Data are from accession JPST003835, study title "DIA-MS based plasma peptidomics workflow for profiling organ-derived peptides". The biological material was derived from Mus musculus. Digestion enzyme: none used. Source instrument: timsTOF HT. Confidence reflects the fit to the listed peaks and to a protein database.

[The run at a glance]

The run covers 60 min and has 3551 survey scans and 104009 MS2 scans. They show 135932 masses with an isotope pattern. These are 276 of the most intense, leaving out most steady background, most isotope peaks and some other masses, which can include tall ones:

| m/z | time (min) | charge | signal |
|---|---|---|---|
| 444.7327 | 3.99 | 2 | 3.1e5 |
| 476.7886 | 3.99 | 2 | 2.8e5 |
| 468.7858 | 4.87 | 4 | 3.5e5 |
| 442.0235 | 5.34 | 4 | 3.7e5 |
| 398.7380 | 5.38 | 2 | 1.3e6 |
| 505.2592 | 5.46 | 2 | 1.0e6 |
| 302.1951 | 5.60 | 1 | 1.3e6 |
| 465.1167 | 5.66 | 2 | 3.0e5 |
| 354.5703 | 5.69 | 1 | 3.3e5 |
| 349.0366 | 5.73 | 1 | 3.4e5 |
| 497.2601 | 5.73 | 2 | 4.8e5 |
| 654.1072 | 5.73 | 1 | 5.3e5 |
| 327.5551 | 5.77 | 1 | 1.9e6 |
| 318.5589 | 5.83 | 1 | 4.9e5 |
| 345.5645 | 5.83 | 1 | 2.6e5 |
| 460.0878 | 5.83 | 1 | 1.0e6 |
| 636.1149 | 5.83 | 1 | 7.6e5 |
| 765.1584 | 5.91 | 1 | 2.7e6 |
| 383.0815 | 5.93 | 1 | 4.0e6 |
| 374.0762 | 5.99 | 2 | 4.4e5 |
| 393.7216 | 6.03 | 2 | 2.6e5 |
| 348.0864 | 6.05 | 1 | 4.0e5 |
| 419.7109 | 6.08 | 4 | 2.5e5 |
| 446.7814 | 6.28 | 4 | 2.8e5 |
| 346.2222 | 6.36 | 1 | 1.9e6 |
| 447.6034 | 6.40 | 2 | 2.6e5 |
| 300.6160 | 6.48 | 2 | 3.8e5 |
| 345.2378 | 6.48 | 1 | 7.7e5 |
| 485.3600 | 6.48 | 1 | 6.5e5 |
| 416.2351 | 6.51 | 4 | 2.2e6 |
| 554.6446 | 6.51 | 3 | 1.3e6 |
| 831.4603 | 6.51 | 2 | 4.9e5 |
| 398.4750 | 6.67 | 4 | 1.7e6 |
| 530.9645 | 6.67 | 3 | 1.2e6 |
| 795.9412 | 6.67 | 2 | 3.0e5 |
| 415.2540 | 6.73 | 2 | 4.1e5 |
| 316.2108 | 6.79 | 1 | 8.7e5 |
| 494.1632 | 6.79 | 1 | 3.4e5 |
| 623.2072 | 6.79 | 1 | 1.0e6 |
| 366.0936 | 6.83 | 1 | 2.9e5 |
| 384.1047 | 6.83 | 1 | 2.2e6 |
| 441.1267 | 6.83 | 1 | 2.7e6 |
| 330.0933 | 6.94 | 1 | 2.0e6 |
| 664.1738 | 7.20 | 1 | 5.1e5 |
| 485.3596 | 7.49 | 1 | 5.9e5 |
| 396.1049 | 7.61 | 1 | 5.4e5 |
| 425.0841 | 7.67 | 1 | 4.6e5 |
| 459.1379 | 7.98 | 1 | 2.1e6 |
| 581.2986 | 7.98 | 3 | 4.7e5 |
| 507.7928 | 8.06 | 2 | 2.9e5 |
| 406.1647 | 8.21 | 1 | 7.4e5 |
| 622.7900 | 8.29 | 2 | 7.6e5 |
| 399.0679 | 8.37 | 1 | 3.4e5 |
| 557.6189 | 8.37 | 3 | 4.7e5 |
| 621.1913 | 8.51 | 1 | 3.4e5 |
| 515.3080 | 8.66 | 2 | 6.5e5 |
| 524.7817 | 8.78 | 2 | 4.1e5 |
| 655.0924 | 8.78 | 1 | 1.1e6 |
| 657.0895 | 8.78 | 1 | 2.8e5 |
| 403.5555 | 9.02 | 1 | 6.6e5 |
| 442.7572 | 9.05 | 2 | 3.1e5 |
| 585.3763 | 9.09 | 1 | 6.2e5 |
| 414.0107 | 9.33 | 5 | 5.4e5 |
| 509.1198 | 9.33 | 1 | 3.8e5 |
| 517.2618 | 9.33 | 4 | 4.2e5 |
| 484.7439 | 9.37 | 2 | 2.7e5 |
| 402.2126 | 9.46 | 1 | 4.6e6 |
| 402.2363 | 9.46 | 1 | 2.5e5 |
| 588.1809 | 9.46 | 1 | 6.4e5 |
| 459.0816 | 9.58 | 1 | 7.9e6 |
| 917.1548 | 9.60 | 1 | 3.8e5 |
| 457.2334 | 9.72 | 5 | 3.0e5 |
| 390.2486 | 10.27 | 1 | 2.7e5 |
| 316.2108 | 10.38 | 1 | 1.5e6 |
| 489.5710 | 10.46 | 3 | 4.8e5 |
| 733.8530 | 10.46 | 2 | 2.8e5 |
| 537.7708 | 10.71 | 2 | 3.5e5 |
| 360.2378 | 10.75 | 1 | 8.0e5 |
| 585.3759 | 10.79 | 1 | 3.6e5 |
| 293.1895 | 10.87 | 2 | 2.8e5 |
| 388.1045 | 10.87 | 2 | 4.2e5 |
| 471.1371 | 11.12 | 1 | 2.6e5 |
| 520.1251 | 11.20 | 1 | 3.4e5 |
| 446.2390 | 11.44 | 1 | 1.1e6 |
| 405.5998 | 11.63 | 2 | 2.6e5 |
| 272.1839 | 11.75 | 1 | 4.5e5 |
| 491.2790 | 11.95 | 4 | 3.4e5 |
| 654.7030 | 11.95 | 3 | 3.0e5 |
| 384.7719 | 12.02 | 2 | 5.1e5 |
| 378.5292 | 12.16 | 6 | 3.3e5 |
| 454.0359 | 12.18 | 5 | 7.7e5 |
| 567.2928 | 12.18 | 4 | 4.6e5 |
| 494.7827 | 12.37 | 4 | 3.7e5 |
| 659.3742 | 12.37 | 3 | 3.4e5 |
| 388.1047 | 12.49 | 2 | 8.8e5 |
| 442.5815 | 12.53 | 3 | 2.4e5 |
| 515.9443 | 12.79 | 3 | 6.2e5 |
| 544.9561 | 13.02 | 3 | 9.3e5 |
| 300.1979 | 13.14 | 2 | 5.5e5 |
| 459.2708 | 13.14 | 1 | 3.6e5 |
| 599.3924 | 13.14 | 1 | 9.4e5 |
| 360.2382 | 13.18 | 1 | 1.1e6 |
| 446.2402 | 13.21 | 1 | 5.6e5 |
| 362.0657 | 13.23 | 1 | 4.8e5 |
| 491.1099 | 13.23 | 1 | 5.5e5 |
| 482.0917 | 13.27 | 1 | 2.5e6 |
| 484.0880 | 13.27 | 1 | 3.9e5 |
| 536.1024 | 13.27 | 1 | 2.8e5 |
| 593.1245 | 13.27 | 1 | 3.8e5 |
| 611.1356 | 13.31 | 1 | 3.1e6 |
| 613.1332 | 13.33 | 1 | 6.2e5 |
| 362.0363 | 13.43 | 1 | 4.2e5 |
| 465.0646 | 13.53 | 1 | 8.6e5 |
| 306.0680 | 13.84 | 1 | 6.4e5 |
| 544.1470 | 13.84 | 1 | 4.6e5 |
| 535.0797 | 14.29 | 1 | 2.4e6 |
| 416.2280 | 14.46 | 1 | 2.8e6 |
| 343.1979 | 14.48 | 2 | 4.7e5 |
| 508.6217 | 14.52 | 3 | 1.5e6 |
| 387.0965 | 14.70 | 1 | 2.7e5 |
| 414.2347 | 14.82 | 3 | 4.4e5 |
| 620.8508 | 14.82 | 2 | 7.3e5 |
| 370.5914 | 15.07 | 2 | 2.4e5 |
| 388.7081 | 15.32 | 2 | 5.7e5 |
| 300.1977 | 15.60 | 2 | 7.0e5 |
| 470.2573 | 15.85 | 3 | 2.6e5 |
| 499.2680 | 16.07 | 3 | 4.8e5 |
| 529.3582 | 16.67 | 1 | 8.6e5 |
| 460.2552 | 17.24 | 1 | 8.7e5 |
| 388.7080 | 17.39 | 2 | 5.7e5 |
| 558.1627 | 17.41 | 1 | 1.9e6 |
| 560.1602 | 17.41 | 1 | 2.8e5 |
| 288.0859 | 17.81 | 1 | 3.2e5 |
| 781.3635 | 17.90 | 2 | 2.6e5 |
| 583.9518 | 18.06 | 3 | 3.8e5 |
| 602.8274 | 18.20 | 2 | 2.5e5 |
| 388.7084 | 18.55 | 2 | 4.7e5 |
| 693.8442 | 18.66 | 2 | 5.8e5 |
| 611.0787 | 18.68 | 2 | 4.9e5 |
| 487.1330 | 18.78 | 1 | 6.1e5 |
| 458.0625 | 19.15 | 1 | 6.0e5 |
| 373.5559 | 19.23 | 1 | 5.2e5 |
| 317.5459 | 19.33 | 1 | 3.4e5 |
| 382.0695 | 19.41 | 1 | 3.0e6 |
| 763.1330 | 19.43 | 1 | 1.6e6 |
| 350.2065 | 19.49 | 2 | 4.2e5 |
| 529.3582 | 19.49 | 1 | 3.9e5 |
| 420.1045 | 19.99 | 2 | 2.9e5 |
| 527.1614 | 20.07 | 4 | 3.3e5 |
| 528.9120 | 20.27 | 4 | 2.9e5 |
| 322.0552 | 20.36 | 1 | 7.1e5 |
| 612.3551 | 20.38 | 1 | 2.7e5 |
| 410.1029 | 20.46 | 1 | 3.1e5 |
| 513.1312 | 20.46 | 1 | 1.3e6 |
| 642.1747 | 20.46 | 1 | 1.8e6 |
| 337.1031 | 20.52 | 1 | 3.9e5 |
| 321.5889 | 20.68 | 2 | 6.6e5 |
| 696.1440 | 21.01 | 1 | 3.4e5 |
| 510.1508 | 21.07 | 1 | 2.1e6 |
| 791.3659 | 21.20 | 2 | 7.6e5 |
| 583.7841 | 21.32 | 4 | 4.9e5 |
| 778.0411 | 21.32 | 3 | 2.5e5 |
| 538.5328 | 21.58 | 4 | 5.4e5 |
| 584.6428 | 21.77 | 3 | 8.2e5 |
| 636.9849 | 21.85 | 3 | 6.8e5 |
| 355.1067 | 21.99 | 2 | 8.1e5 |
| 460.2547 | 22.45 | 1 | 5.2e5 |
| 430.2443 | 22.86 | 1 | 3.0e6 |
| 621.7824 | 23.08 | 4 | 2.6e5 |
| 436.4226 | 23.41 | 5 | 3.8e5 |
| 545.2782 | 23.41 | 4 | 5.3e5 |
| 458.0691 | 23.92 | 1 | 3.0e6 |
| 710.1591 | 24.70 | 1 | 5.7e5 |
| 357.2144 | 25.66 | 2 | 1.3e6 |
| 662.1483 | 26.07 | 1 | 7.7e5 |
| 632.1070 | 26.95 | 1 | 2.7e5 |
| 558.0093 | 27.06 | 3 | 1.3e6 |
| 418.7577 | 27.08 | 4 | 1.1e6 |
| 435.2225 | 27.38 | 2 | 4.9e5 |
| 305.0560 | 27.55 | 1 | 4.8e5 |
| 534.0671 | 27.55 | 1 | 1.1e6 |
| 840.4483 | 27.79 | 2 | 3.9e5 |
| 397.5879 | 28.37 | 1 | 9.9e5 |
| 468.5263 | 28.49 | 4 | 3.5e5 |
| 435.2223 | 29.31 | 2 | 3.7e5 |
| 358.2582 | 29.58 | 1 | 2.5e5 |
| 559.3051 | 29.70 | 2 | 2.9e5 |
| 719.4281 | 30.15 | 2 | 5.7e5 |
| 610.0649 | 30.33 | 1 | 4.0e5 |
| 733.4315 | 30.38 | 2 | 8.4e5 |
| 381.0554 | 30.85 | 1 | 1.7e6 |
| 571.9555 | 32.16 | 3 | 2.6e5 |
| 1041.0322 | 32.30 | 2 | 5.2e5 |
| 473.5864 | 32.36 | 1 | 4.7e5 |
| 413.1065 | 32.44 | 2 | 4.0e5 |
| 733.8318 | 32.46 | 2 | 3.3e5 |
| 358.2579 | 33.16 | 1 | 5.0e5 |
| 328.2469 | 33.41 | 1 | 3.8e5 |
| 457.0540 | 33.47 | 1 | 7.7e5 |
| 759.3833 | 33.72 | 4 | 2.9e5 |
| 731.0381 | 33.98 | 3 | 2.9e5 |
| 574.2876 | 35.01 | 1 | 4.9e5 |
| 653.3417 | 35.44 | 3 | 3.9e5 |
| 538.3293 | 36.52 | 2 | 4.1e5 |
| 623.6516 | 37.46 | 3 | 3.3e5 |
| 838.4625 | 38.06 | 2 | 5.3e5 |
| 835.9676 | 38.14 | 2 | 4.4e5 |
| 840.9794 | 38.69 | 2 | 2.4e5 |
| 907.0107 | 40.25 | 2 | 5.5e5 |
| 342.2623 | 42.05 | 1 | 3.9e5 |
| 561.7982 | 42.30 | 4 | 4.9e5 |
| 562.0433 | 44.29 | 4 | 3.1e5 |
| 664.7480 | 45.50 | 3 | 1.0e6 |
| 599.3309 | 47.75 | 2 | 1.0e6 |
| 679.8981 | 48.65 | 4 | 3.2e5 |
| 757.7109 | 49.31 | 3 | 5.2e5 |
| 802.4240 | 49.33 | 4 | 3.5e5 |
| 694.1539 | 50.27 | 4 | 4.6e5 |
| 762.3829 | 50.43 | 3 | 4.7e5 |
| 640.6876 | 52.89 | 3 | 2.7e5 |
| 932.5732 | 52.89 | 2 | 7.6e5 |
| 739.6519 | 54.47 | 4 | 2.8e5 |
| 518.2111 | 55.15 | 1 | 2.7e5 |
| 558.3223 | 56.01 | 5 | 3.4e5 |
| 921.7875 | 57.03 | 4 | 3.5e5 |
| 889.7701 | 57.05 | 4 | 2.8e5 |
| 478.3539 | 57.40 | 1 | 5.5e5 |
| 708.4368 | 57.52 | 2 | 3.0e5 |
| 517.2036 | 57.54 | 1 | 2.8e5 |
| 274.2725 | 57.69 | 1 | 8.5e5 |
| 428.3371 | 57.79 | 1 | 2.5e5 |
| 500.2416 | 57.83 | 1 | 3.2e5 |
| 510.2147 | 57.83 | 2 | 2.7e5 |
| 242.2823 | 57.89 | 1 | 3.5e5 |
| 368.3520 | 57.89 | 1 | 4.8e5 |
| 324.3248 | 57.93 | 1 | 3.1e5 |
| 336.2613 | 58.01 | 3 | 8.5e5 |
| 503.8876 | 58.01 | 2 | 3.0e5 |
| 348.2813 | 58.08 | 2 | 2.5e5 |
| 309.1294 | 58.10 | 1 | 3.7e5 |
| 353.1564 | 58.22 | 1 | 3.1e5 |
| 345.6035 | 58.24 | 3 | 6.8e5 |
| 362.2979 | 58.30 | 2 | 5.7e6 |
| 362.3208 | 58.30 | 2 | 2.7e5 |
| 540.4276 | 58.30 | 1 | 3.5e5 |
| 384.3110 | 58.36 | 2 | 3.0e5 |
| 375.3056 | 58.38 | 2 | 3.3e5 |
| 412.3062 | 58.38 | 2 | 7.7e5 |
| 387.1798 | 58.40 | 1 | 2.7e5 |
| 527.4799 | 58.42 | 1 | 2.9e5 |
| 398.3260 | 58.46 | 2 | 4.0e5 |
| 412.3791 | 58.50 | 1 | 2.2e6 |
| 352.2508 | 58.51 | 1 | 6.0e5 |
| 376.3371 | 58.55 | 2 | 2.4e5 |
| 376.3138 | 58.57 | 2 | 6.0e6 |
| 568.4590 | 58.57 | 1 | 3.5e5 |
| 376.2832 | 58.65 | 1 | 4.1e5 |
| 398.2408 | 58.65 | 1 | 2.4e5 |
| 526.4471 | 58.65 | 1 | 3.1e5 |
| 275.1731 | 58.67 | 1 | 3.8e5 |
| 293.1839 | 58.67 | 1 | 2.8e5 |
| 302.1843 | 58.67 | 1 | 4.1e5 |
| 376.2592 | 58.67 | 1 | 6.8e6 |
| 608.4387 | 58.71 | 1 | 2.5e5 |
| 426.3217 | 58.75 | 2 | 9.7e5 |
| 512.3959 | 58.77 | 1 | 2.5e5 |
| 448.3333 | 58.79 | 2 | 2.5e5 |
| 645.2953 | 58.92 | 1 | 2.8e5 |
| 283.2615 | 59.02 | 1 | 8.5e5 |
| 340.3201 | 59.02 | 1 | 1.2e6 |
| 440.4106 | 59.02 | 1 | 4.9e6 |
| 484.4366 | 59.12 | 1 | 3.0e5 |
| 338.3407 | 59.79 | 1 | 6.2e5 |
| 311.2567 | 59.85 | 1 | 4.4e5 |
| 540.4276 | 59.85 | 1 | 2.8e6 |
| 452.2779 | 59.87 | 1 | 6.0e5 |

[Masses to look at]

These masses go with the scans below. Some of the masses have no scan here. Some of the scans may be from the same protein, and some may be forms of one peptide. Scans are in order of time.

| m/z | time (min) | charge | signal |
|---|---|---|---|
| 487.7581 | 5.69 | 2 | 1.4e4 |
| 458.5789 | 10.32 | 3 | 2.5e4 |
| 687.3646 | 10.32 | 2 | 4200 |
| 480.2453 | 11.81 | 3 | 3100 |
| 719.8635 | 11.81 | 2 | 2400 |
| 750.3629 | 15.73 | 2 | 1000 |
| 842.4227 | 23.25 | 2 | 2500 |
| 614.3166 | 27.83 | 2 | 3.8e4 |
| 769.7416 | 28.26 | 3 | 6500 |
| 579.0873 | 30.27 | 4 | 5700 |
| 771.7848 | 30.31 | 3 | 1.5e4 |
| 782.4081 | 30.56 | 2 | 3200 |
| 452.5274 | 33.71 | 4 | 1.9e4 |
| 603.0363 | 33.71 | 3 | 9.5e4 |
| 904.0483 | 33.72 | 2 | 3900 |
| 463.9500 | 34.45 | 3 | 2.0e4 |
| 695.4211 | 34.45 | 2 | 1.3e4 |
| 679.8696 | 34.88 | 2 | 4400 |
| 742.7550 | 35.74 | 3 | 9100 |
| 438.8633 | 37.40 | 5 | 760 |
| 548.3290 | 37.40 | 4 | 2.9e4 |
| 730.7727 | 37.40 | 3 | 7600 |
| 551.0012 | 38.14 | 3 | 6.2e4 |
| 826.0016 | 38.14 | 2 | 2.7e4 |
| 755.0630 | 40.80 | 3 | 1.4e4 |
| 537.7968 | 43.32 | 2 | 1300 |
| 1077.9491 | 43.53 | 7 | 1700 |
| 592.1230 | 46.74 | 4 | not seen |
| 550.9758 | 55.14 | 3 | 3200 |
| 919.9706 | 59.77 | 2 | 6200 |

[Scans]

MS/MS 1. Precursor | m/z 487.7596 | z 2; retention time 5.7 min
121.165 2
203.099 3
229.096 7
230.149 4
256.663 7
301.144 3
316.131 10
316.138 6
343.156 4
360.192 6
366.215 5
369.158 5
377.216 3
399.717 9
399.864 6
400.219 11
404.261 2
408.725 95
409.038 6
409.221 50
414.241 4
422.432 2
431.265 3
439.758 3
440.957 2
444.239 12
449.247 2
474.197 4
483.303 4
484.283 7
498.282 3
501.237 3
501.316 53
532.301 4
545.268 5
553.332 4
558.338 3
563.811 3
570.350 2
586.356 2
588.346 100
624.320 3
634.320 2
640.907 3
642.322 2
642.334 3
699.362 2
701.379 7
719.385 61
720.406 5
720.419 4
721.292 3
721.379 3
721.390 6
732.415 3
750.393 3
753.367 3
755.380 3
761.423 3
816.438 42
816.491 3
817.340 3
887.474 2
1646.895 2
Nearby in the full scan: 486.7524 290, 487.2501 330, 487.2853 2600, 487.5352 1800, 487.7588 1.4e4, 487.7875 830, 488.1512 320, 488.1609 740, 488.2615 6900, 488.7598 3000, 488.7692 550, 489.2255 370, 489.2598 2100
Call: SAPMSPTKR, probability 0.99
Source protein: Sodium channel modifier 1 (Scnm1, Q8K136)
Explained peaks: 588.346 [y5], 408.725 [y7^2], 719.385 [y6], 501.316 [y4], 816.438 [y7], 444.239 [y8^2], 316.131 [internal PMS], 399.717 [y7-H2O^2], 484.283 [y4-NH3], 701.379 [y6-H2O], 360.192 [y6^2], 369.158 [b4-H2O], 230.149 [internal TK], 483.303 [y4-H2O], 474.197 [b5], 887.474 [y8], 404.261 [y3], 642.322 [internal PMSPTK]

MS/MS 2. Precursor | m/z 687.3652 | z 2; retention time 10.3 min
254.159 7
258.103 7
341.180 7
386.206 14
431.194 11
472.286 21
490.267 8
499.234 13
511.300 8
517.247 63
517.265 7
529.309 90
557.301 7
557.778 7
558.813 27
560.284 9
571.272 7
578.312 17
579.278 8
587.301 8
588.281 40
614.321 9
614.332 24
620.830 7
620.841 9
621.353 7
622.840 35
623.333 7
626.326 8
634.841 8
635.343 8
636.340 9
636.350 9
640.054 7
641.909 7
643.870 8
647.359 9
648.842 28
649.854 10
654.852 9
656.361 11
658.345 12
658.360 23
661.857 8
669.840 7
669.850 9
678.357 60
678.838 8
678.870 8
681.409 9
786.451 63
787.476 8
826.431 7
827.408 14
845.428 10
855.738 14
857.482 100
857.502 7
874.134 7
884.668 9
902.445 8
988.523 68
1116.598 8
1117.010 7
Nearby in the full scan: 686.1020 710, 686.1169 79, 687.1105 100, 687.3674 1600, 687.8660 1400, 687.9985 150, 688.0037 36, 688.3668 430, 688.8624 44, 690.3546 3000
Call: (+42.01)-SQKMAKEGPRLS, probability 0.99
Source protein: Myelin-associated oligodendrocyte basic protein (Mobp, Q9D2P8)
Explained peaks: 857.482 [y8], 529.309 [y5], 988.523 [y9], 786.451 [y7], 517.247 [b4], 678.357 [p-H2O^2], 588.281 [b5], 622.840 [y11^2], 558.813 [y10^2], 614.332 [y11-NH3^2], 472.286 [y4], 386.206 [b3], 827.408 [b7-H2O], 499.234 [b4-H2O], 658.345 [y6], 845.428 [b7], 560.284 [a5], 635.343 [b11^2 13C], 626.326 [b11-NH3^2], 678.838 [p-NH3^2], 511.300 [y5-H2O], 634.841 [b11^2], 902.445 [b8], 1116.598 [y10], 258.103 [b2], 254.159 [internal PR]

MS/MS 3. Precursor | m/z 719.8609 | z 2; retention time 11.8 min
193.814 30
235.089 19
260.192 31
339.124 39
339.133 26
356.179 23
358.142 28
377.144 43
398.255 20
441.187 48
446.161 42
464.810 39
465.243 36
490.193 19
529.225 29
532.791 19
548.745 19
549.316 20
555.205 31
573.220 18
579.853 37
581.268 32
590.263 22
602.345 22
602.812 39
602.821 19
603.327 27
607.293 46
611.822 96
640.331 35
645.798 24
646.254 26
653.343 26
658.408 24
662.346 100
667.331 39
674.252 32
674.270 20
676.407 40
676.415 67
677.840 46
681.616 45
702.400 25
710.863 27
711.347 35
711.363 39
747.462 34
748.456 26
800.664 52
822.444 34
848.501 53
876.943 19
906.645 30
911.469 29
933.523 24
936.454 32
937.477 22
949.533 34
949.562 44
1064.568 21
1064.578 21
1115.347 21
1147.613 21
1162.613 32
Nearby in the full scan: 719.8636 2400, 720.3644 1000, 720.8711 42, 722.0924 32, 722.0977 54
Call: DTGTDTTAPRYLK, probability 0.99
Source protein: Microtubule-associated protein 6 (Map6, Q7TSJ2)
Explained peaks: 662.346 [y12^2], 611.822 [y11^2], 676.415 [y5], 848.501 [y7], 711.363 [p-H2O^2 13C], 711.347 [p-NH3^2], 949.533 [y8], 747.462 [y6], 581.268 [b11-H2O^2], 260.192 [y2], 710.863 [p-H2O^2], 603.327 [y11-H2O^2 13C], 653.343 [y12-H2O^2], 590.263 [b11^2], 1147.613 [y10-H2O], 1064.578 [y9], 674.270 [b7-H2O], 532.791 [y9^2], 602.821 [y11-H2O^2], 573.220 [b6-H2O]

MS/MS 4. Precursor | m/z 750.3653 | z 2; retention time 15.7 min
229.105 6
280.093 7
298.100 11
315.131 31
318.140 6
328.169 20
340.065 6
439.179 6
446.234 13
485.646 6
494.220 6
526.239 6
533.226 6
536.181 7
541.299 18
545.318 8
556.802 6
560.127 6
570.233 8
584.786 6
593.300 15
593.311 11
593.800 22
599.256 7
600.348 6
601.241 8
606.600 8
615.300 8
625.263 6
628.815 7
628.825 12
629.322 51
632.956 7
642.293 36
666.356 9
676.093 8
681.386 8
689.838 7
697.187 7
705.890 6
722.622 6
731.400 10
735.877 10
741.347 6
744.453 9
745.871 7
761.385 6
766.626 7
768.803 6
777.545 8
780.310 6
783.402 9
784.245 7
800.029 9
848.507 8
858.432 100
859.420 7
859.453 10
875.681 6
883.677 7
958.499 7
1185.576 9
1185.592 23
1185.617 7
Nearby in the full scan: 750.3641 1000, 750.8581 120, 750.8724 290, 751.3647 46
Call: NEAPMVPESVKNQG, probability 0.90
Source protein: Microtubule-associated protein 6 (Map6, Q7TSJ2)
Explained peaks: 858.432 [y8], 642.293 [b6], 315.131 [b3], 1185.592 [y11], 593.800 [y11^2 13C], 328.169 [internal PMV], 541.299 [internal PESVK], 593.300 [y11^2], 446.234 [y4], 298.100 [b3-NH3], 615.300 [y6-NH3], 628.815 [y12^2], 625.263 [b6-NH3], 741.347 [p-H2O^2], 318.140 [y3], 761.385 [y7], 584.786 [y11-NH3^2]

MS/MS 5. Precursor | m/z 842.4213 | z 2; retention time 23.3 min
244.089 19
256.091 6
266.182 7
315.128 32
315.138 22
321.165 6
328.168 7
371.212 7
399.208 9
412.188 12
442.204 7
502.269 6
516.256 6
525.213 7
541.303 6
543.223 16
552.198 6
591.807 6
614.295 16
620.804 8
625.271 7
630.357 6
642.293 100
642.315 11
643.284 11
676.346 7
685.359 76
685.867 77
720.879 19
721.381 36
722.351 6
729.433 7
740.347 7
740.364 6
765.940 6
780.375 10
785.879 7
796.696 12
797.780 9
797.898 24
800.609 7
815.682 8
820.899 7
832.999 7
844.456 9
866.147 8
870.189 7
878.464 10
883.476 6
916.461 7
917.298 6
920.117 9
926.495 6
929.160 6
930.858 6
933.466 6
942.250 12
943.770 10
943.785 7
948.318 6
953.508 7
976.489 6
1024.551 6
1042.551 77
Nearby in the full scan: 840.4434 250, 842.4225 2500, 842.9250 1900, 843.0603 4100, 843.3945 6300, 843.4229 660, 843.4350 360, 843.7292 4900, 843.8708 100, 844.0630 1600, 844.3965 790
Relative to scan 4, the neutral mass is about 184.11 Da heavier. The peaks in common include that scan's b3 and b6. Moved by the same mass, divided by the ion's charge: that scan's y4 to 630.357 (y6 here), y8 to 1042.551 (y10 here), y11^2 to 685.359 (y13^2 here), y12^2 to 720.879 (y14^2 here).
Call: NEAPMVPESVKNQGLA, probability 0.99
Source protein: Microtubule-associated protein 6 (Map6, Q7TSJ2)
Explained peaks: 642.293 [b6], 1042.551 [y10], 685.359 [y13^2], 315.128 [b3], 797.898 [b15^2], 244.089 [b2], 720.879 [y14^2], 543.223 [b5], 614.295 [a6], 412.188 [b4], 399.208 [internal APMV], 328.168 [internal PMV], 676.346 [y13-H2O^2], 625.271 [b6-NH3], 525.213 [b5-H2O], 729.433 [y7], 1024.551 [y10-H2O], 502.269 [y5], 630.357 [y6]

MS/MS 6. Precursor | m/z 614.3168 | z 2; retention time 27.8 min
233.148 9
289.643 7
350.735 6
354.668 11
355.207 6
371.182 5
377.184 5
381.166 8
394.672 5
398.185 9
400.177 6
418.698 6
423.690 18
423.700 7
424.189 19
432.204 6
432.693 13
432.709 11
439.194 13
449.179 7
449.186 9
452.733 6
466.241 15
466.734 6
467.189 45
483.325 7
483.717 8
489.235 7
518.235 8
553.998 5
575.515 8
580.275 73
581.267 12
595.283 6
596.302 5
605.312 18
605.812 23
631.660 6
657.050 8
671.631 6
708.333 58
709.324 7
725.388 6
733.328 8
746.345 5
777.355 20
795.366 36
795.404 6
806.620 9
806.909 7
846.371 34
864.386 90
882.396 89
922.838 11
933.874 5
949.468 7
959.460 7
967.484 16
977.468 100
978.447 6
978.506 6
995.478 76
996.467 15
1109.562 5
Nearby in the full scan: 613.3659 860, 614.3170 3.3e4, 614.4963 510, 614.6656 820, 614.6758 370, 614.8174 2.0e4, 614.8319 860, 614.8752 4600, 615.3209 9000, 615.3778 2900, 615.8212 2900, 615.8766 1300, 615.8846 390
Call: (+42.01)-AESHLQSSLIT, probability 0.95
Source protein: Calbindin (Calb1, P12658)
Explained peaks: 977.468 [b9-H2O], 864.386 [b8-H2O], 882.396 [b8], 995.478 [b9], 580.275 [b5], 708.333 [b6], 467.189 [b4], 795.366 [b7], 605.812 [p-H2O^2 13C], 777.355 [b7-H2O], 605.312 [p-H2O^2], 967.484 [a9], 466.241 [internal SHLQ], 439.194 [a4], 432.693 [b8-H2O^2], 354.668 [b6^2], 398.185 [b7^2], 233.148 [y2], 449.179 [b4-H2O], 489.235 [b9-H2O^2], 978.447 [b9-NH3]

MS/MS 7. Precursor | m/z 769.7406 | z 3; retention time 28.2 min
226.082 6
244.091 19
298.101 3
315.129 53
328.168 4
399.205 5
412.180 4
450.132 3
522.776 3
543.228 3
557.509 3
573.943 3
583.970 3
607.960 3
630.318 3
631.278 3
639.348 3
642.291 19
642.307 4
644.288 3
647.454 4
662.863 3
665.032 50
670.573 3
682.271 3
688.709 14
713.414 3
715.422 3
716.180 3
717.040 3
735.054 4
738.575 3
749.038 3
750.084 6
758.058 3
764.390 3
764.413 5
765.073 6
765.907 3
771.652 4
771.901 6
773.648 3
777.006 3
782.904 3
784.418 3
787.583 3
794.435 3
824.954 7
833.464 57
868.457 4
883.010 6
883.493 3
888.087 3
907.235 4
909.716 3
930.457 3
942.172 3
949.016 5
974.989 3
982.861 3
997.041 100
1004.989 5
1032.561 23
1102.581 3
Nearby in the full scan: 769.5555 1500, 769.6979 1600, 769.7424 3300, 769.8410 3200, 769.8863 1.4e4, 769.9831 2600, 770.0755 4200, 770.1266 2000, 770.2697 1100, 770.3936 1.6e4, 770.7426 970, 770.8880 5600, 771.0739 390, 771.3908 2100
Against scan 5, this peptide measures about 623.37 Da heavier. Recurring here: scan 5's b2, b3, b4, b5 and b6. Moved by the same mass, divided by the ion's charge: that scan's y13^2 to 997.041 (y19^2 here), y14^2 to 1032.561 (y20^2 here).
Call: NEAPMVPESVKNQGLAGPELVK, probability 0.90
Source protein: Microtubule-associated protein 6 (Map6, Q7TSJ2)
Explained peaks: 997.041 [y19^2], 833.464 [y16^2], 315.129 [b3], 665.032 [y19^3], 1032.561 [y20^2], 642.291 [b6], 244.091 [b2], 688.709 [y20^3], 824.954 [y16-NH3^2], 883.010 [y17^2], 226.082 [b2-H2O], 399.205 [internal APMV], 328.168 [internal PMV], 412.180 [b4], 713.414 [y7], 298.101 [b3-NH3], 974.989 [b19^2], 543.228 [b5]

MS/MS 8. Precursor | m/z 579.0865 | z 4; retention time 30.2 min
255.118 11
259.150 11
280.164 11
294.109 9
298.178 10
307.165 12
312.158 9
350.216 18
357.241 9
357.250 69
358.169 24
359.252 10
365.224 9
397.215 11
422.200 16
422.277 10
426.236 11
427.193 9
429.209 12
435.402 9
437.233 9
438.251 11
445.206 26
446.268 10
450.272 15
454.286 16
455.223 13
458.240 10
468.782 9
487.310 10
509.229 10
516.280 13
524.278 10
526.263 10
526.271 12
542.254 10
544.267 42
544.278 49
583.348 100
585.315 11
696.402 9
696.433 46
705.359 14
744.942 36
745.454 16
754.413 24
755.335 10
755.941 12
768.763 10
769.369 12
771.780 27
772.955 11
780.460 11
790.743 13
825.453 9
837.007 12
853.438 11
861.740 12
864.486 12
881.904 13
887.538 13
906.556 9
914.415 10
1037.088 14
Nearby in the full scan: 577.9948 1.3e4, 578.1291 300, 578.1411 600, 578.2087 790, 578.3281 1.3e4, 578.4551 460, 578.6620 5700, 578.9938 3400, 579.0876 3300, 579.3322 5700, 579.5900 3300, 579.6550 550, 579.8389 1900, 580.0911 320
Call: NKDSVPLAPAKAQSPLLPEPLK, probability 0.90
Source protein: Microtubule-associated protein 6 (Map6, Q7TSJ2)
Explained peaks: 583.348 [y5], 357.250 [y3], 696.433 [y6], 544.267 [b5], 744.942 [y14^2], 771.780 [p^3], 445.206 [b4], 358.169 [b3], 754.413 [b7], 450.272 [internal PLAPA], 516.280 [a5], 837.007 [y16^2], 426.236 [internal QSPL], 780.460 [y15^2], 298.178 [internal SPL], 526.263 [b5-H2O], 825.453 [b8], 312.158 [b6-H2O^2], 906.556 [y8], 427.193 [b4-H2O]

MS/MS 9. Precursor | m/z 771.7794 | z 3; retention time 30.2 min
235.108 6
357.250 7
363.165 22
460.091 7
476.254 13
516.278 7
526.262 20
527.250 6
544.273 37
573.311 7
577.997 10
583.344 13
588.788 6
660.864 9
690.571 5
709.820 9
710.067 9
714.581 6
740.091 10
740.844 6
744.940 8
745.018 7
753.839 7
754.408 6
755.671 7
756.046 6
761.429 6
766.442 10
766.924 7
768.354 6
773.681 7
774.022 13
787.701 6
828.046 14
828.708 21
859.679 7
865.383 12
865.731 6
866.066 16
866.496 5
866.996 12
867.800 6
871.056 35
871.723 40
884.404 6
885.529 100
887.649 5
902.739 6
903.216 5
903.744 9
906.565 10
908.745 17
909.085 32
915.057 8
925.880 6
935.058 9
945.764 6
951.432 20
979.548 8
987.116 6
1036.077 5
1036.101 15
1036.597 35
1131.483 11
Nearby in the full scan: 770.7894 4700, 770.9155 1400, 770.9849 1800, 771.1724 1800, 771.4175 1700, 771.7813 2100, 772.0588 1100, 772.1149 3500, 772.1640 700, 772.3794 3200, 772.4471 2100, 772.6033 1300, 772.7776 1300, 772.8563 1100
The same neutral mass as scan 8, in a different charge state and at about the same time. Shared peaks include scan 8's b5, b7, y3, y5, y8 and y14^2.
Call: NKDSVPLAPAKAQSPLLPEPLK, probability 0.90
Source protein: Microtubule-associated protein 6 (Map6, Q7TSJ2)
Explained peaks: 885.529 [y17^2], 544.273 [b5], 1036.597 [y20^2 13C], 526.262 [b5-H2O], 1036.101 [y20^2], 583.344 [y5], 906.565 [y8], 935.058 [y18^2], 660.864 [b13^2], 744.940 [y14^2], 357.250 [y3], 516.278 [a5], 527.250 [b5-NH3], 754.408 [b7]

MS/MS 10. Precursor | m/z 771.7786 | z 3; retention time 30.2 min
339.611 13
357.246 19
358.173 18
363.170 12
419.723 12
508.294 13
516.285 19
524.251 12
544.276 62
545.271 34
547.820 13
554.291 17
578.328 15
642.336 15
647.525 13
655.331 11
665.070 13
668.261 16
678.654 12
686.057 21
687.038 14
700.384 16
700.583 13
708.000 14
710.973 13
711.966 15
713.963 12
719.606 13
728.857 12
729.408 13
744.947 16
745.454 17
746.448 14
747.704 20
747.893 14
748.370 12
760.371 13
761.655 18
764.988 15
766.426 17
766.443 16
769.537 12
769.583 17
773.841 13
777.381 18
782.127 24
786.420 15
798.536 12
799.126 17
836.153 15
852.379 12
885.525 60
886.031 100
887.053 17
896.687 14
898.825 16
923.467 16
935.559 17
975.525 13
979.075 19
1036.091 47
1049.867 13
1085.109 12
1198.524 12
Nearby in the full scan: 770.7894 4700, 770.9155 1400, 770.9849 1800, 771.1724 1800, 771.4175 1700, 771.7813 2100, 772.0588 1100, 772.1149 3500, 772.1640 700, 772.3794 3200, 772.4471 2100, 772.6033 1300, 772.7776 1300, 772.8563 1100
The same precursor as scan 9 and at about the same time. The peaks in common include scan 9's b5, y3, y14^2, y17^2 and y20^2.
Call: NKDSVPLAPAKAQSPLLPEPLK, probability 0.60
Source protein: Microtubule-associated protein 6 (Map6, Q7TSJ2), if the peptide is right
Explained peaks: 886.031 [y17^2 13C], 544.276 [b5], 885.525 [y17^2], 1036.091 [y20^2], 357.246 [y3], 358.173 [b3], 745.454 [y14^2 13C], 744.947 [y14^2], 975.525 [b10-H2O]

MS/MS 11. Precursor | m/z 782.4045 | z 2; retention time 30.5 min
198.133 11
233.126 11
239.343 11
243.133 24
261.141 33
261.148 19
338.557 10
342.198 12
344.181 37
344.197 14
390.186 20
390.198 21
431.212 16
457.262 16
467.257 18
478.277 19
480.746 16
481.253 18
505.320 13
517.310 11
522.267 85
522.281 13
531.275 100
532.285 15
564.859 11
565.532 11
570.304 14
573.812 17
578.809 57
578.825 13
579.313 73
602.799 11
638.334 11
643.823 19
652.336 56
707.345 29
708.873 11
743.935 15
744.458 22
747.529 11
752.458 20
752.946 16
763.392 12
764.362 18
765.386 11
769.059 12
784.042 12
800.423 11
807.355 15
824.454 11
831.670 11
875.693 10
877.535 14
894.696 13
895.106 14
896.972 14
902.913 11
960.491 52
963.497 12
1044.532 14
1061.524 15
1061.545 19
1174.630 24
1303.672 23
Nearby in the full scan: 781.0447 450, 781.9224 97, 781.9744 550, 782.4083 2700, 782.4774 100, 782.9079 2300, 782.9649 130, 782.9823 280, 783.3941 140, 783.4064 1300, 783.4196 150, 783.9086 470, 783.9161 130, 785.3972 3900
Call: VHIQNDGPVTIELE, probability 0.99
Source protein: D-aminoacyl-tRNA deacylase 1 (Dtd1, Q9DD18)
Explained peaks: 531.275 [b10^2], 522.267 [b10-H2O^2], 579.313 [b11-H2O^2 13C], 578.809 [b11-H2O^2], 652.336 [b12^2], 960.491 [b9], 344.181 [internal TIE], 261.141 [y2], 707.345 [b6], 1174.630 [b11], 243.133 [y2-H2O], 1303.672 [b12], 390.186 [y3], 478.277 [b4], 643.823 [b12-NH3^2], 1061.545 [b10], 764.362 [b7], 457.262 [internal TIEL], 431.212 [b8^2], 480.746 [b9^2], 708.873 [b13^2]

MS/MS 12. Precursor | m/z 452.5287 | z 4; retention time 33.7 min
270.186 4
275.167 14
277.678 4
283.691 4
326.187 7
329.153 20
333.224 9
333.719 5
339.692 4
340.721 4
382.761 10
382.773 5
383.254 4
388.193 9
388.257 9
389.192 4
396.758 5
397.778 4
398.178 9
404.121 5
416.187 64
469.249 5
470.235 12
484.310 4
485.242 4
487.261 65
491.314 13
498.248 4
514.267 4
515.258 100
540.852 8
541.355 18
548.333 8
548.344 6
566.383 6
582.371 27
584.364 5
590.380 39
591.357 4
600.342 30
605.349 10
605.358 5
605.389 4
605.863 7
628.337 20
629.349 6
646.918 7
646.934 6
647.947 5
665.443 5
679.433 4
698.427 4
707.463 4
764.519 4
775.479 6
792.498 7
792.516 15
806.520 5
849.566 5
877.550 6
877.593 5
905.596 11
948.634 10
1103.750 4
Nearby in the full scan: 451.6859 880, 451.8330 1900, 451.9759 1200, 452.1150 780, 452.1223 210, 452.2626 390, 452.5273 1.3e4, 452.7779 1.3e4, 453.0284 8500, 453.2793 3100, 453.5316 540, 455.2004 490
Call: RGDSVIVVLRNPLIAGK, probability 0.99
Source protein: Small nuclear ribonucleoprotein Sm D2 (Snrpd2, P62317)
Explained peaks: 515.258 [b5], 487.261 [a5], 416.187 [b4], 590.380 [y11^2], 600.342 [a6], 628.337 [b6], 329.153 [b3], 275.167 [y3], 491.314 [y9^2], 388.257 [y4], 398.178 [b4-H2O], 388.193 [a4], 540.852 [y10^2], 548.333 [b10^2], 605.863 [b11^2 13C], 646.918 [y12^2], 605.358 [b11^2], 484.310 [y5-NH3]

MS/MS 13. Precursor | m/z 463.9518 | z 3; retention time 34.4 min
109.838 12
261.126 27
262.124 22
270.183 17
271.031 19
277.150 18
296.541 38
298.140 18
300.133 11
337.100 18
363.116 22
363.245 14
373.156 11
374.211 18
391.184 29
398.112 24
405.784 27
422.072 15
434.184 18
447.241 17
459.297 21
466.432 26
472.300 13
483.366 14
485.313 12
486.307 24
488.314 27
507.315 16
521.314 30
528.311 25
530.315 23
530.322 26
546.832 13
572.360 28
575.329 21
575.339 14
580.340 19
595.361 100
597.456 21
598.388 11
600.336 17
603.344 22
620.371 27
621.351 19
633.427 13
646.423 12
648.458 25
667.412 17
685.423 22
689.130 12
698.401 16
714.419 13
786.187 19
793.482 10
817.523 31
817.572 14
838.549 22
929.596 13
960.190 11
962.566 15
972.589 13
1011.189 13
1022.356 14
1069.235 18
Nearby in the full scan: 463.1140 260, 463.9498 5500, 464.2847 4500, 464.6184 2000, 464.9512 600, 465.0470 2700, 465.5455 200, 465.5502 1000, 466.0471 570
Call: VTPYILKKLDSI, probability 0.90
Source protein: Mitochondrial import receptor subunit TOM5 homolog (Tomm5, B1AXP6)
Explained peaks: 595.361 [y10^2], 685.423 [y6-H2O], 621.351 [b11-NH3^2], 270.183 [a3], 447.241 [y4], 575.339 [y5], 546.832 [y9^2], 472.300 [b8^2], 929.596 [y8]

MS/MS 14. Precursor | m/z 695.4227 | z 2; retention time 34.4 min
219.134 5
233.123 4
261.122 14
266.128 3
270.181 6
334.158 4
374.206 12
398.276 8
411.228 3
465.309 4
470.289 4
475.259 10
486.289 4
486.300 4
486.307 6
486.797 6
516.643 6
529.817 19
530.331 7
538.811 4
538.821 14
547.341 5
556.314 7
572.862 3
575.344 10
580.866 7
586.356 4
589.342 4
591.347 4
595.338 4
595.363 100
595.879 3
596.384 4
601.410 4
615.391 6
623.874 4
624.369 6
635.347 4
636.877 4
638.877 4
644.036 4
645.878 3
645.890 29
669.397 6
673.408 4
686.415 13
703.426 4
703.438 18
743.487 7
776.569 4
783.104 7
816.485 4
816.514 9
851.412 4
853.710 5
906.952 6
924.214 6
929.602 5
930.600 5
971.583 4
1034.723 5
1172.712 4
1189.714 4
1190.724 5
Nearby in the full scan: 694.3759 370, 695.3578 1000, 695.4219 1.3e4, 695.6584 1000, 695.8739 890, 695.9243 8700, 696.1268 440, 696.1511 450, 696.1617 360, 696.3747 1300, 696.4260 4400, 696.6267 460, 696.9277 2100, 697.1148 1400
Same neutral mass as scan 13, at another charge and at about the same time. Shared peaks include that scan's y5, y8 and y10^2.
Call: VTPYILKKLDSI, probability 0.99
Source protein: Mitochondrial import receptor subunit TOM5 homolog (Tomm5, B1AXP6)
Explained peaks: 595.363 [y10^2], 645.890 [y11^2], 703.438 [y6], 261.122 [internal PY], 686.415 [p-H2O^2], 374.206 [internal PYI], 575.344 [y5], 816.514 [y7], 556.314 [b5-H2O], 270.181 [a3], 669.397 [b6-H2O], 219.134 [y2], 930.600 [y8 13C], 929.602 [y8], 1190.724 [y10 13C], 465.309 [y8^2], 1189.714 [y10], 586.356 [b10^2], 636.877 [y11-H2O^2], 1172.712 [y10-NH3], 334.158 [y3]

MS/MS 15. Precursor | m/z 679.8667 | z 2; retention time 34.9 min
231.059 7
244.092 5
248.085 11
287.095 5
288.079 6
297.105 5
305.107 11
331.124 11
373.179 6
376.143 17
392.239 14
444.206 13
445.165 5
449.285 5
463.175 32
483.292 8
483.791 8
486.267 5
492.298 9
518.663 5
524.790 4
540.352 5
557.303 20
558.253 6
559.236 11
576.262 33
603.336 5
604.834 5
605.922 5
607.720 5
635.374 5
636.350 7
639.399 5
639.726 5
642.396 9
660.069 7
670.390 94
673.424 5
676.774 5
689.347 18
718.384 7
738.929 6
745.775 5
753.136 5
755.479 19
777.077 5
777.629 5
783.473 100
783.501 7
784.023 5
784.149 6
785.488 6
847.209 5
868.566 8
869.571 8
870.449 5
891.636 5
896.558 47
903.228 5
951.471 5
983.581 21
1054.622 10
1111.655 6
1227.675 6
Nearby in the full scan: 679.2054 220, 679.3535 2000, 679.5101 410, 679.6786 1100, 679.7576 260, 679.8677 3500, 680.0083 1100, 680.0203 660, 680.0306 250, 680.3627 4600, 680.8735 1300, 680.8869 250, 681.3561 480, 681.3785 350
Call: RTDLALILSAGDN, probability 0.99
Source protein: Calbindin (Calb1, P12658)
Explained peaks: 783.473 [b7], 670.390 [b6], 896.558 [b8], 576.262 [y6], 463.175 [y5], 983.581 [b9], 557.303 [b5], 755.479 [a7], 689.347 [y7], 376.143 [y4], 392.239 [b7^2], 331.124 [internal SAGD], 305.107 [y3], 248.085 [y2], 559.236 [y6-NH3], 1054.622 [b10], 492.298 [b9^2], 642.396 [a6], 483.791 [b9-NH3^2], 483.292 [b9-H2O^2], 231.059 [y2-NH3], 373.179 [b3], 558.253 [y6-H2O], 288.079 [y3-NH3], 1111.655 [b11], 445.165 [y5-H2O], 486.267 [b4], 244.092 [internal AGD], 287.095 [y3-H2O], 604.834 [b12-H2O^2]

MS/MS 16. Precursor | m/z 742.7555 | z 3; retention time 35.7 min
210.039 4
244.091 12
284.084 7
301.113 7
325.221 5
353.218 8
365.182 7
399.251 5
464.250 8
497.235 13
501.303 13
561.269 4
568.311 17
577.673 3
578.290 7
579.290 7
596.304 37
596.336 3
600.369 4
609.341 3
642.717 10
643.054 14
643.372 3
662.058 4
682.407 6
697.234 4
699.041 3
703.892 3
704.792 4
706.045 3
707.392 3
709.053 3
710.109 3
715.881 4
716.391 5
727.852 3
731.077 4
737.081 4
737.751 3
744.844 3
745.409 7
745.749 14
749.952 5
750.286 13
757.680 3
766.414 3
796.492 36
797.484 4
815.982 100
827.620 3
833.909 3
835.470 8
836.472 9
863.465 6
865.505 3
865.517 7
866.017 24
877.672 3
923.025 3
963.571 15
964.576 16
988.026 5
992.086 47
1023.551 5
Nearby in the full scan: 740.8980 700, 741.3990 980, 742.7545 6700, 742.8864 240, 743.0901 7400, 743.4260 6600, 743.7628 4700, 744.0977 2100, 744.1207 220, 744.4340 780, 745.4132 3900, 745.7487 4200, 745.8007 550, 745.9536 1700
Call: DQGPVVPGLPKDQVPVVPGSLK, probability 0.90
Source protein: Microtubule-associated protein 6 (Map6, Q7TSJ2)
Explained peaks: 815.982 [y16^2], 992.086 [y20^2], 596.304 [b6], 796.492 [y8], 568.311 [a6], 963.571 [y19^2], 643.054 [y19^3 13C], 497.235 [b5], 501.303 [y5], 244.091 [b2], 642.717 [y19^3], 353.218 [internal GPVV], 835.470 [a9], 301.113 [b3], 865.517 [y17^2], 284.084 [b3-NH3], 578.290 [b6-H2O], 863.465 [b9], 682.407 [y13^2], 715.881 [b14^2], 600.369 [y6], 737.081 [p-NH3^3]

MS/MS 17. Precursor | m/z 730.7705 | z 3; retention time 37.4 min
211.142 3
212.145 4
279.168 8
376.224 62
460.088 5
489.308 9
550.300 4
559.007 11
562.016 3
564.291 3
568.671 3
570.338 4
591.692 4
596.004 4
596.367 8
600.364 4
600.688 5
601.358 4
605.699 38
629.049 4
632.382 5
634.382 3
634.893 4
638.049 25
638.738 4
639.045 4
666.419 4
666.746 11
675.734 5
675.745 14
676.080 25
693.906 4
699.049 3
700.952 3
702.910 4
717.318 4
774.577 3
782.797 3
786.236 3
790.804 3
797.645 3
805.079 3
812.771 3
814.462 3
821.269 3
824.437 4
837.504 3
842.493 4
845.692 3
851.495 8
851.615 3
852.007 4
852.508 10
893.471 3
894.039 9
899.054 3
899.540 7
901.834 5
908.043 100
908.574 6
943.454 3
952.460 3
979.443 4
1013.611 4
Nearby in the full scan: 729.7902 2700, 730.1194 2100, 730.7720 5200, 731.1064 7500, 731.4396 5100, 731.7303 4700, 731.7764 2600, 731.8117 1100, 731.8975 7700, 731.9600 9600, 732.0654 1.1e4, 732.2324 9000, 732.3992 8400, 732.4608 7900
Call: MLRQILGQAKKHPSLIPLF, probability 0.90
Source protein: Cytochrome c oxidase subunit NDUFA4 (Ndufa4, Q62425)
Explained peaks: 908.043 [b16^2], 376.224 [y3], 489.308 [y4], 851.495 [b15^2], 279.168 [y2], 899.540 [b16-NH3^2], 693.906 [b12-H2O^2], 702.910 [b12^2], 570.338 [b10^2], 842.493 [b15-H2O^2], 211.142 [internal IP], 634.382 [b11^2]

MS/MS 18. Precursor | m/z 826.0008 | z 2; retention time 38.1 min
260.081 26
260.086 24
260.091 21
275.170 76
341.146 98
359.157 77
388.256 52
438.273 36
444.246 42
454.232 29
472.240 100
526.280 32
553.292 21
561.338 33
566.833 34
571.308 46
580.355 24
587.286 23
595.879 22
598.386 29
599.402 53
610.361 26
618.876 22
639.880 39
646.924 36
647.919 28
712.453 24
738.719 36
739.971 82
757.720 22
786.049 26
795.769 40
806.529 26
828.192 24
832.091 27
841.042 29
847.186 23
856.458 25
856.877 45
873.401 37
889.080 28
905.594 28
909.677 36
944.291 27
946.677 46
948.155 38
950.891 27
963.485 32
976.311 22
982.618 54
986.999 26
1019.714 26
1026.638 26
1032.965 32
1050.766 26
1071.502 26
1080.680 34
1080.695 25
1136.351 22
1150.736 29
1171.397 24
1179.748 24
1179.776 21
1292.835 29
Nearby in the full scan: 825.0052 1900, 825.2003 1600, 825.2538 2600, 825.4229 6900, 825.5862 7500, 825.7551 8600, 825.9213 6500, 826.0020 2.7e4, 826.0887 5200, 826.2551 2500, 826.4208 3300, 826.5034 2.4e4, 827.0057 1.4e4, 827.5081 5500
Compared with scan 12, the neutral mass is about 156.10 Da lighter. Recurring here: scan 12's y3, y4 and y12^2. Shifted by that mass: scan 12's b4 to 260.086 (b3 here), b5 to 359.157 (b4 here), b6 to 472.240 (b5 here).
Call: GDSVIVVLRNPLIAGK, probability 0.99
Source protein: Small nuclear ribonucleoprotein Sm D2 (Snrpd2, P62317)
Explained peaks: 472.240 [b5], 341.146 [b4-H2O], 739.971 [y14^2], 359.157 [b4], 275.170 [y3], 388.256 [y4], 571.308 [b6], 444.246 [a5], 438.273 [internal NPLI], 646.924 [y12^2], 566.833 [b11-H2O^2], 1292.835 [y12], 454.232 [b5-H2O], 598.386 [y6], 1080.695 [y10], 260.086 [b3], 1179.748 [y11], 553.292 [b6-H2O]

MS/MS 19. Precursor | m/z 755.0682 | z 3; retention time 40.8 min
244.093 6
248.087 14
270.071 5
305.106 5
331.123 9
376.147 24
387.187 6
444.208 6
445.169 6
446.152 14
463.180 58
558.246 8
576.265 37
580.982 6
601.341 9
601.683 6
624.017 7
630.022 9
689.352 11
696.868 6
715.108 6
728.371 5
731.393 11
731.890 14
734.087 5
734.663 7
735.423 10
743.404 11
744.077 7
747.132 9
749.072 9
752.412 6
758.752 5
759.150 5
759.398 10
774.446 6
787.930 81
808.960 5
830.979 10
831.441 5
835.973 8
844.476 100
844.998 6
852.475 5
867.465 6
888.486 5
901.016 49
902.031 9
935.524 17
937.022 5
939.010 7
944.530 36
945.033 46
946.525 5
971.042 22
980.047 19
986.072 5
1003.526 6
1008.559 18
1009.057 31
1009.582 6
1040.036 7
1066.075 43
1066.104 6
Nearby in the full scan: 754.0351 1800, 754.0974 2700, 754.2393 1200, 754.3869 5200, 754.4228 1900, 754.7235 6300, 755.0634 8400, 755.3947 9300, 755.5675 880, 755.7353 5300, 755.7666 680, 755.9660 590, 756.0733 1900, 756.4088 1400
Compared with scan 15, this peptide measures about 904.46 Da heavier. The peaks in common include scan 15's y2, y3, y4, y5, y6 and y7. Shifted by that mass, divided by the ion's charge: that scan's b7^2 to 844.476 (b16^2 here), b9^2 to 944.530 (b18^2 here).
Call: ALSDGGKLYRTDLALILSAGDN, probability 0.99
Source protein: Calbindin (Calb1, P12658)
Explained peaks: 844.476 [b16^2], 787.930 [b15^2], 463.180 [y5], 901.016 [b17^2], 945.033 [b18^2 13C], 1066.075 [b21^2], 576.265 [y6], 944.530 [b18^2], 1009.057 [b20^2 13C], 376.147 [y4], 971.042 [b19-H2O^2], 980.047 [b19^2], 1008.559 [b20^2], 935.524 [b18-H2O^2], 731.890 [b14^2 13C], 446.152 [y5-NH3], 248.087 [y2], 689.352 [y7], 731.393 [b14^2], 331.123 [internal SAGD], 749.072 [p-H2O^3], 558.246 [y6-H2O], 1040.036 [y20^2], 939.010 [y18^2], 445.169 [y5-H2O], 387.187 [b4], 244.093 [internal AGD], 444.208 [b5], 305.106 [y3]

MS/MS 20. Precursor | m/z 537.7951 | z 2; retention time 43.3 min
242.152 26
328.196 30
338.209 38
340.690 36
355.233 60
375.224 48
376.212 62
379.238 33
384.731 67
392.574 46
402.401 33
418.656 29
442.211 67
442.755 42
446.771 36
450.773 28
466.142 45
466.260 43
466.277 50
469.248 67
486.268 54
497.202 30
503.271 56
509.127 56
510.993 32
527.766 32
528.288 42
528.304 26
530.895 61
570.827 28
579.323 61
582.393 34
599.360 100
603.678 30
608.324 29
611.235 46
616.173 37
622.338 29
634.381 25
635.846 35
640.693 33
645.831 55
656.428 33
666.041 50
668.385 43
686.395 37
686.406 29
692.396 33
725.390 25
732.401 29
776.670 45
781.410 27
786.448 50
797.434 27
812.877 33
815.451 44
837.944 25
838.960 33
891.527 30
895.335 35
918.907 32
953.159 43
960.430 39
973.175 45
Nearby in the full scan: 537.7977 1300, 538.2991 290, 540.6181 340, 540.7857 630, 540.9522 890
Call: no peptide assigned

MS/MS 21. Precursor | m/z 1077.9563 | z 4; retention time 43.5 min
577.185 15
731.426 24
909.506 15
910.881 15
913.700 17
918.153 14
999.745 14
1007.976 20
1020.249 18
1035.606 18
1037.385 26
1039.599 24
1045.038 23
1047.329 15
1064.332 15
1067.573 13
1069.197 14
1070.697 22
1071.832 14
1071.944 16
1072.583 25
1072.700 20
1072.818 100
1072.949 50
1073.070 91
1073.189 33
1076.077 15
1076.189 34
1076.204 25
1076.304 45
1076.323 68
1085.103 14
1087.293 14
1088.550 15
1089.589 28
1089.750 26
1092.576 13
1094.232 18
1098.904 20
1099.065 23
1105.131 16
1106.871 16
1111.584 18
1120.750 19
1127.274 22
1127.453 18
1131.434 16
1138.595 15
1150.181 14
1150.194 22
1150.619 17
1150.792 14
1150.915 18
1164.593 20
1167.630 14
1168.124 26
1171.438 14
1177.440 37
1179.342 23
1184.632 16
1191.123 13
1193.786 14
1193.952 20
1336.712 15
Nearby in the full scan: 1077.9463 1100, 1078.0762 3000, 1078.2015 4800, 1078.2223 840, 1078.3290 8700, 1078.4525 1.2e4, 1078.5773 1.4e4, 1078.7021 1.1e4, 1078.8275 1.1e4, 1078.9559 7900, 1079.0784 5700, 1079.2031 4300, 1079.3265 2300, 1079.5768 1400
Call: none found

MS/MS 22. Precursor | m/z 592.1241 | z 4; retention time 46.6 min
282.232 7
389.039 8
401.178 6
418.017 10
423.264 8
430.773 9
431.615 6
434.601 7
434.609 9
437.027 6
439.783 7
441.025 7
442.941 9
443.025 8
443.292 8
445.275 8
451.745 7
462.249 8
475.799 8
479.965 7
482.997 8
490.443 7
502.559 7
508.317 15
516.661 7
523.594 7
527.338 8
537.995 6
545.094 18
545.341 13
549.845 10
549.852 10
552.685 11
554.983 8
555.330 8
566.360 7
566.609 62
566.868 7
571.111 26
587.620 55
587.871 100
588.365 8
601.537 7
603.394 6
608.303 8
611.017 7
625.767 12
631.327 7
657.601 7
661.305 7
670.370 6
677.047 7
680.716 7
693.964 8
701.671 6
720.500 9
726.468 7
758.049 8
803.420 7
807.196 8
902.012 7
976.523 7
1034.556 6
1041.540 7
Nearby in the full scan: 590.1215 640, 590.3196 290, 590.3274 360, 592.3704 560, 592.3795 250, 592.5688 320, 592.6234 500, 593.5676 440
Call: no peptide assigned

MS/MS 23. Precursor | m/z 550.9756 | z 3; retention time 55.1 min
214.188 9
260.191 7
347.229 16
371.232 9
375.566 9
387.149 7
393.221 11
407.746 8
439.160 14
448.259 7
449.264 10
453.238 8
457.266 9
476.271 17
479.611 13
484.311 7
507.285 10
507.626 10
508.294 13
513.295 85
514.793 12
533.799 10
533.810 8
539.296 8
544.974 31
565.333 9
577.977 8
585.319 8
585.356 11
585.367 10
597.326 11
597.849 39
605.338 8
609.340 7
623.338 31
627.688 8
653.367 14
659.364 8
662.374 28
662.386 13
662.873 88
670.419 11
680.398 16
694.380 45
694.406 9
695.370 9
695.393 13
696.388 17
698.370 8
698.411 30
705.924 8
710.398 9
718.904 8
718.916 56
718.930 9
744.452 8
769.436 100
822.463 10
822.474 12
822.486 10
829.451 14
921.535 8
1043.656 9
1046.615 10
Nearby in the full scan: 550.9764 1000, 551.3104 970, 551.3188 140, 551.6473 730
Call: (+42.01)-ATLEKLMKAFESLK, probability 0.99
Source protein: Huntingtin (Htt, P42859)
Explained peaks: 769.436 [y13^2], 513.295 [y13^3], 718.916 [y12^2], 694.380 [y6], 597.849 [y10^2], 623.338 [y5], 544.974 [p-H2O^3], 698.411 [b6], 662.374 [y11^2], 476.271 [y4], 347.229 [y3], 680.398 [b6-H2O], 653.367 [y11-H2O^2], 829.451 [b7], 479.611 [y12^3], 822.474 [y7], 514.793 [b9^2], 533.799 [y9^2], 710.398 [y12-NH3^2], 371.232 [internal LEK], 585.319 [b5], 605.338 [y5-H2O], 484.311 [internal LEKL]

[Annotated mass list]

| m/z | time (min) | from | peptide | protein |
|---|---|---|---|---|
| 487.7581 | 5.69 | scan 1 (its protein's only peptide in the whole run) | SAPMSPTKR | Scnm1 (rests on one peptide) |
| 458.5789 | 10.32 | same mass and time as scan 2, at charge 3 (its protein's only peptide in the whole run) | (+42.01)-SQKMAKEGPRLS | Mobp (rests on one peptide) |
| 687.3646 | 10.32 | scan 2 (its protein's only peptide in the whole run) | (+42.01)-SQKMAKEGPRLS | Mobp (rests on one peptide) |
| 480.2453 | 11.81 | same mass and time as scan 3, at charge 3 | DTGTDTTAPRYLK | Map6 |
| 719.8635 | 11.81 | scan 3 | DTGTDTTAPRYLK | Map6 |
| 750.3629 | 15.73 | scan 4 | NEAPMVPESVKNQG | Map6 |
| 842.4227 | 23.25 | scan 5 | NEAPMVPESVKNQGLA | Map6 |
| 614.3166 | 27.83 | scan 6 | (+42.01)-AESHLQSSLIT | Calb1 |
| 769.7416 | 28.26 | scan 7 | NEAPMVPESVKNQGLAGPELVK | Map6 |
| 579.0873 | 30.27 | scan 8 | NKDSVPLAPAKAQSPLLPEPLK | Map6 |
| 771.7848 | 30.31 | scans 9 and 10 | NKDSVPLAPAKAQSPLLPEPLK | Map6 |
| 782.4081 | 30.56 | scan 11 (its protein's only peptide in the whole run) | VHIQNDGPVTIELE | Dtd1 (rests on one peptide) |
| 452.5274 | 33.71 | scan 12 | RGDSVIVVLRNPLIAGK | Snrpd2 |
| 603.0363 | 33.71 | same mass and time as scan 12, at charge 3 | RGDSVIVVLRNPLIAGK | Snrpd2 |
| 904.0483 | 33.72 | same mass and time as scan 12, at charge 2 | RGDSVIVVLRNPLIAGK | Snrpd2 |
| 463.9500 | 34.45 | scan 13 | VTPYILKKLDSI | Tomm5 |
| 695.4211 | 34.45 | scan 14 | VTPYILKKLDSI | Tomm5 |
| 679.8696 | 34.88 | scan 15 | RTDLALILSAGDN | Calb1 |
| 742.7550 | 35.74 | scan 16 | DQGPVVPGLPKDQVPVVPGSLK | Map6 |
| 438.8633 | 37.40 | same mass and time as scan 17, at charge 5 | MLRQILGQAKKHPSLIPLF | Ndufa4 |
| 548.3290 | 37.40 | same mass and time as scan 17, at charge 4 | MLRQILGQAKKHPSLIPLF | Ndufa4 |
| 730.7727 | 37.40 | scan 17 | MLRQILGQAKKHPSLIPLF | Ndufa4 |
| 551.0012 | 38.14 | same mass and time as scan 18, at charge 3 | GDSVIVVLRNPLIAGK | Snrpd2 |
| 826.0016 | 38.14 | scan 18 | GDSVIVVLRNPLIAGK | Snrpd2 |
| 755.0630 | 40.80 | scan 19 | ALSDGGKLYRTDLALILSAGDN | Calb1 |
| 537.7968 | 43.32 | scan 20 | unknown | - |
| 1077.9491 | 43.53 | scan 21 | unknown | - |
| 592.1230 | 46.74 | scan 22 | unknown | - |
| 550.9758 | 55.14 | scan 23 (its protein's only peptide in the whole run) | (+42.01)-ATLEKLMKAFESLK | Htt (rests on one peptide) |
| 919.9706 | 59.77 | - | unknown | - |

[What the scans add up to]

- Scans 3, 4, 5, 7, 8, 9 and 16: 6 peptides of Microtubule-associated protein 6 (Map6, Q7TSJ2). These scans cover residues 608-629, 674-695 and 751-785 of its 906 residues. Scan 10 may belong here too.
- Scans 6, 15 and 19: 3 peptides of Calbindin (Calb1, P12658). These scans cover residues 2-12 and 240-261 of its 261 residues.
- Scans 12 and 18: 2 peptides of Small nuclear ribonucleoprotein Sm D2 (Snrpd2, P62317). These scans cover residues 102-118 of its 118 residues.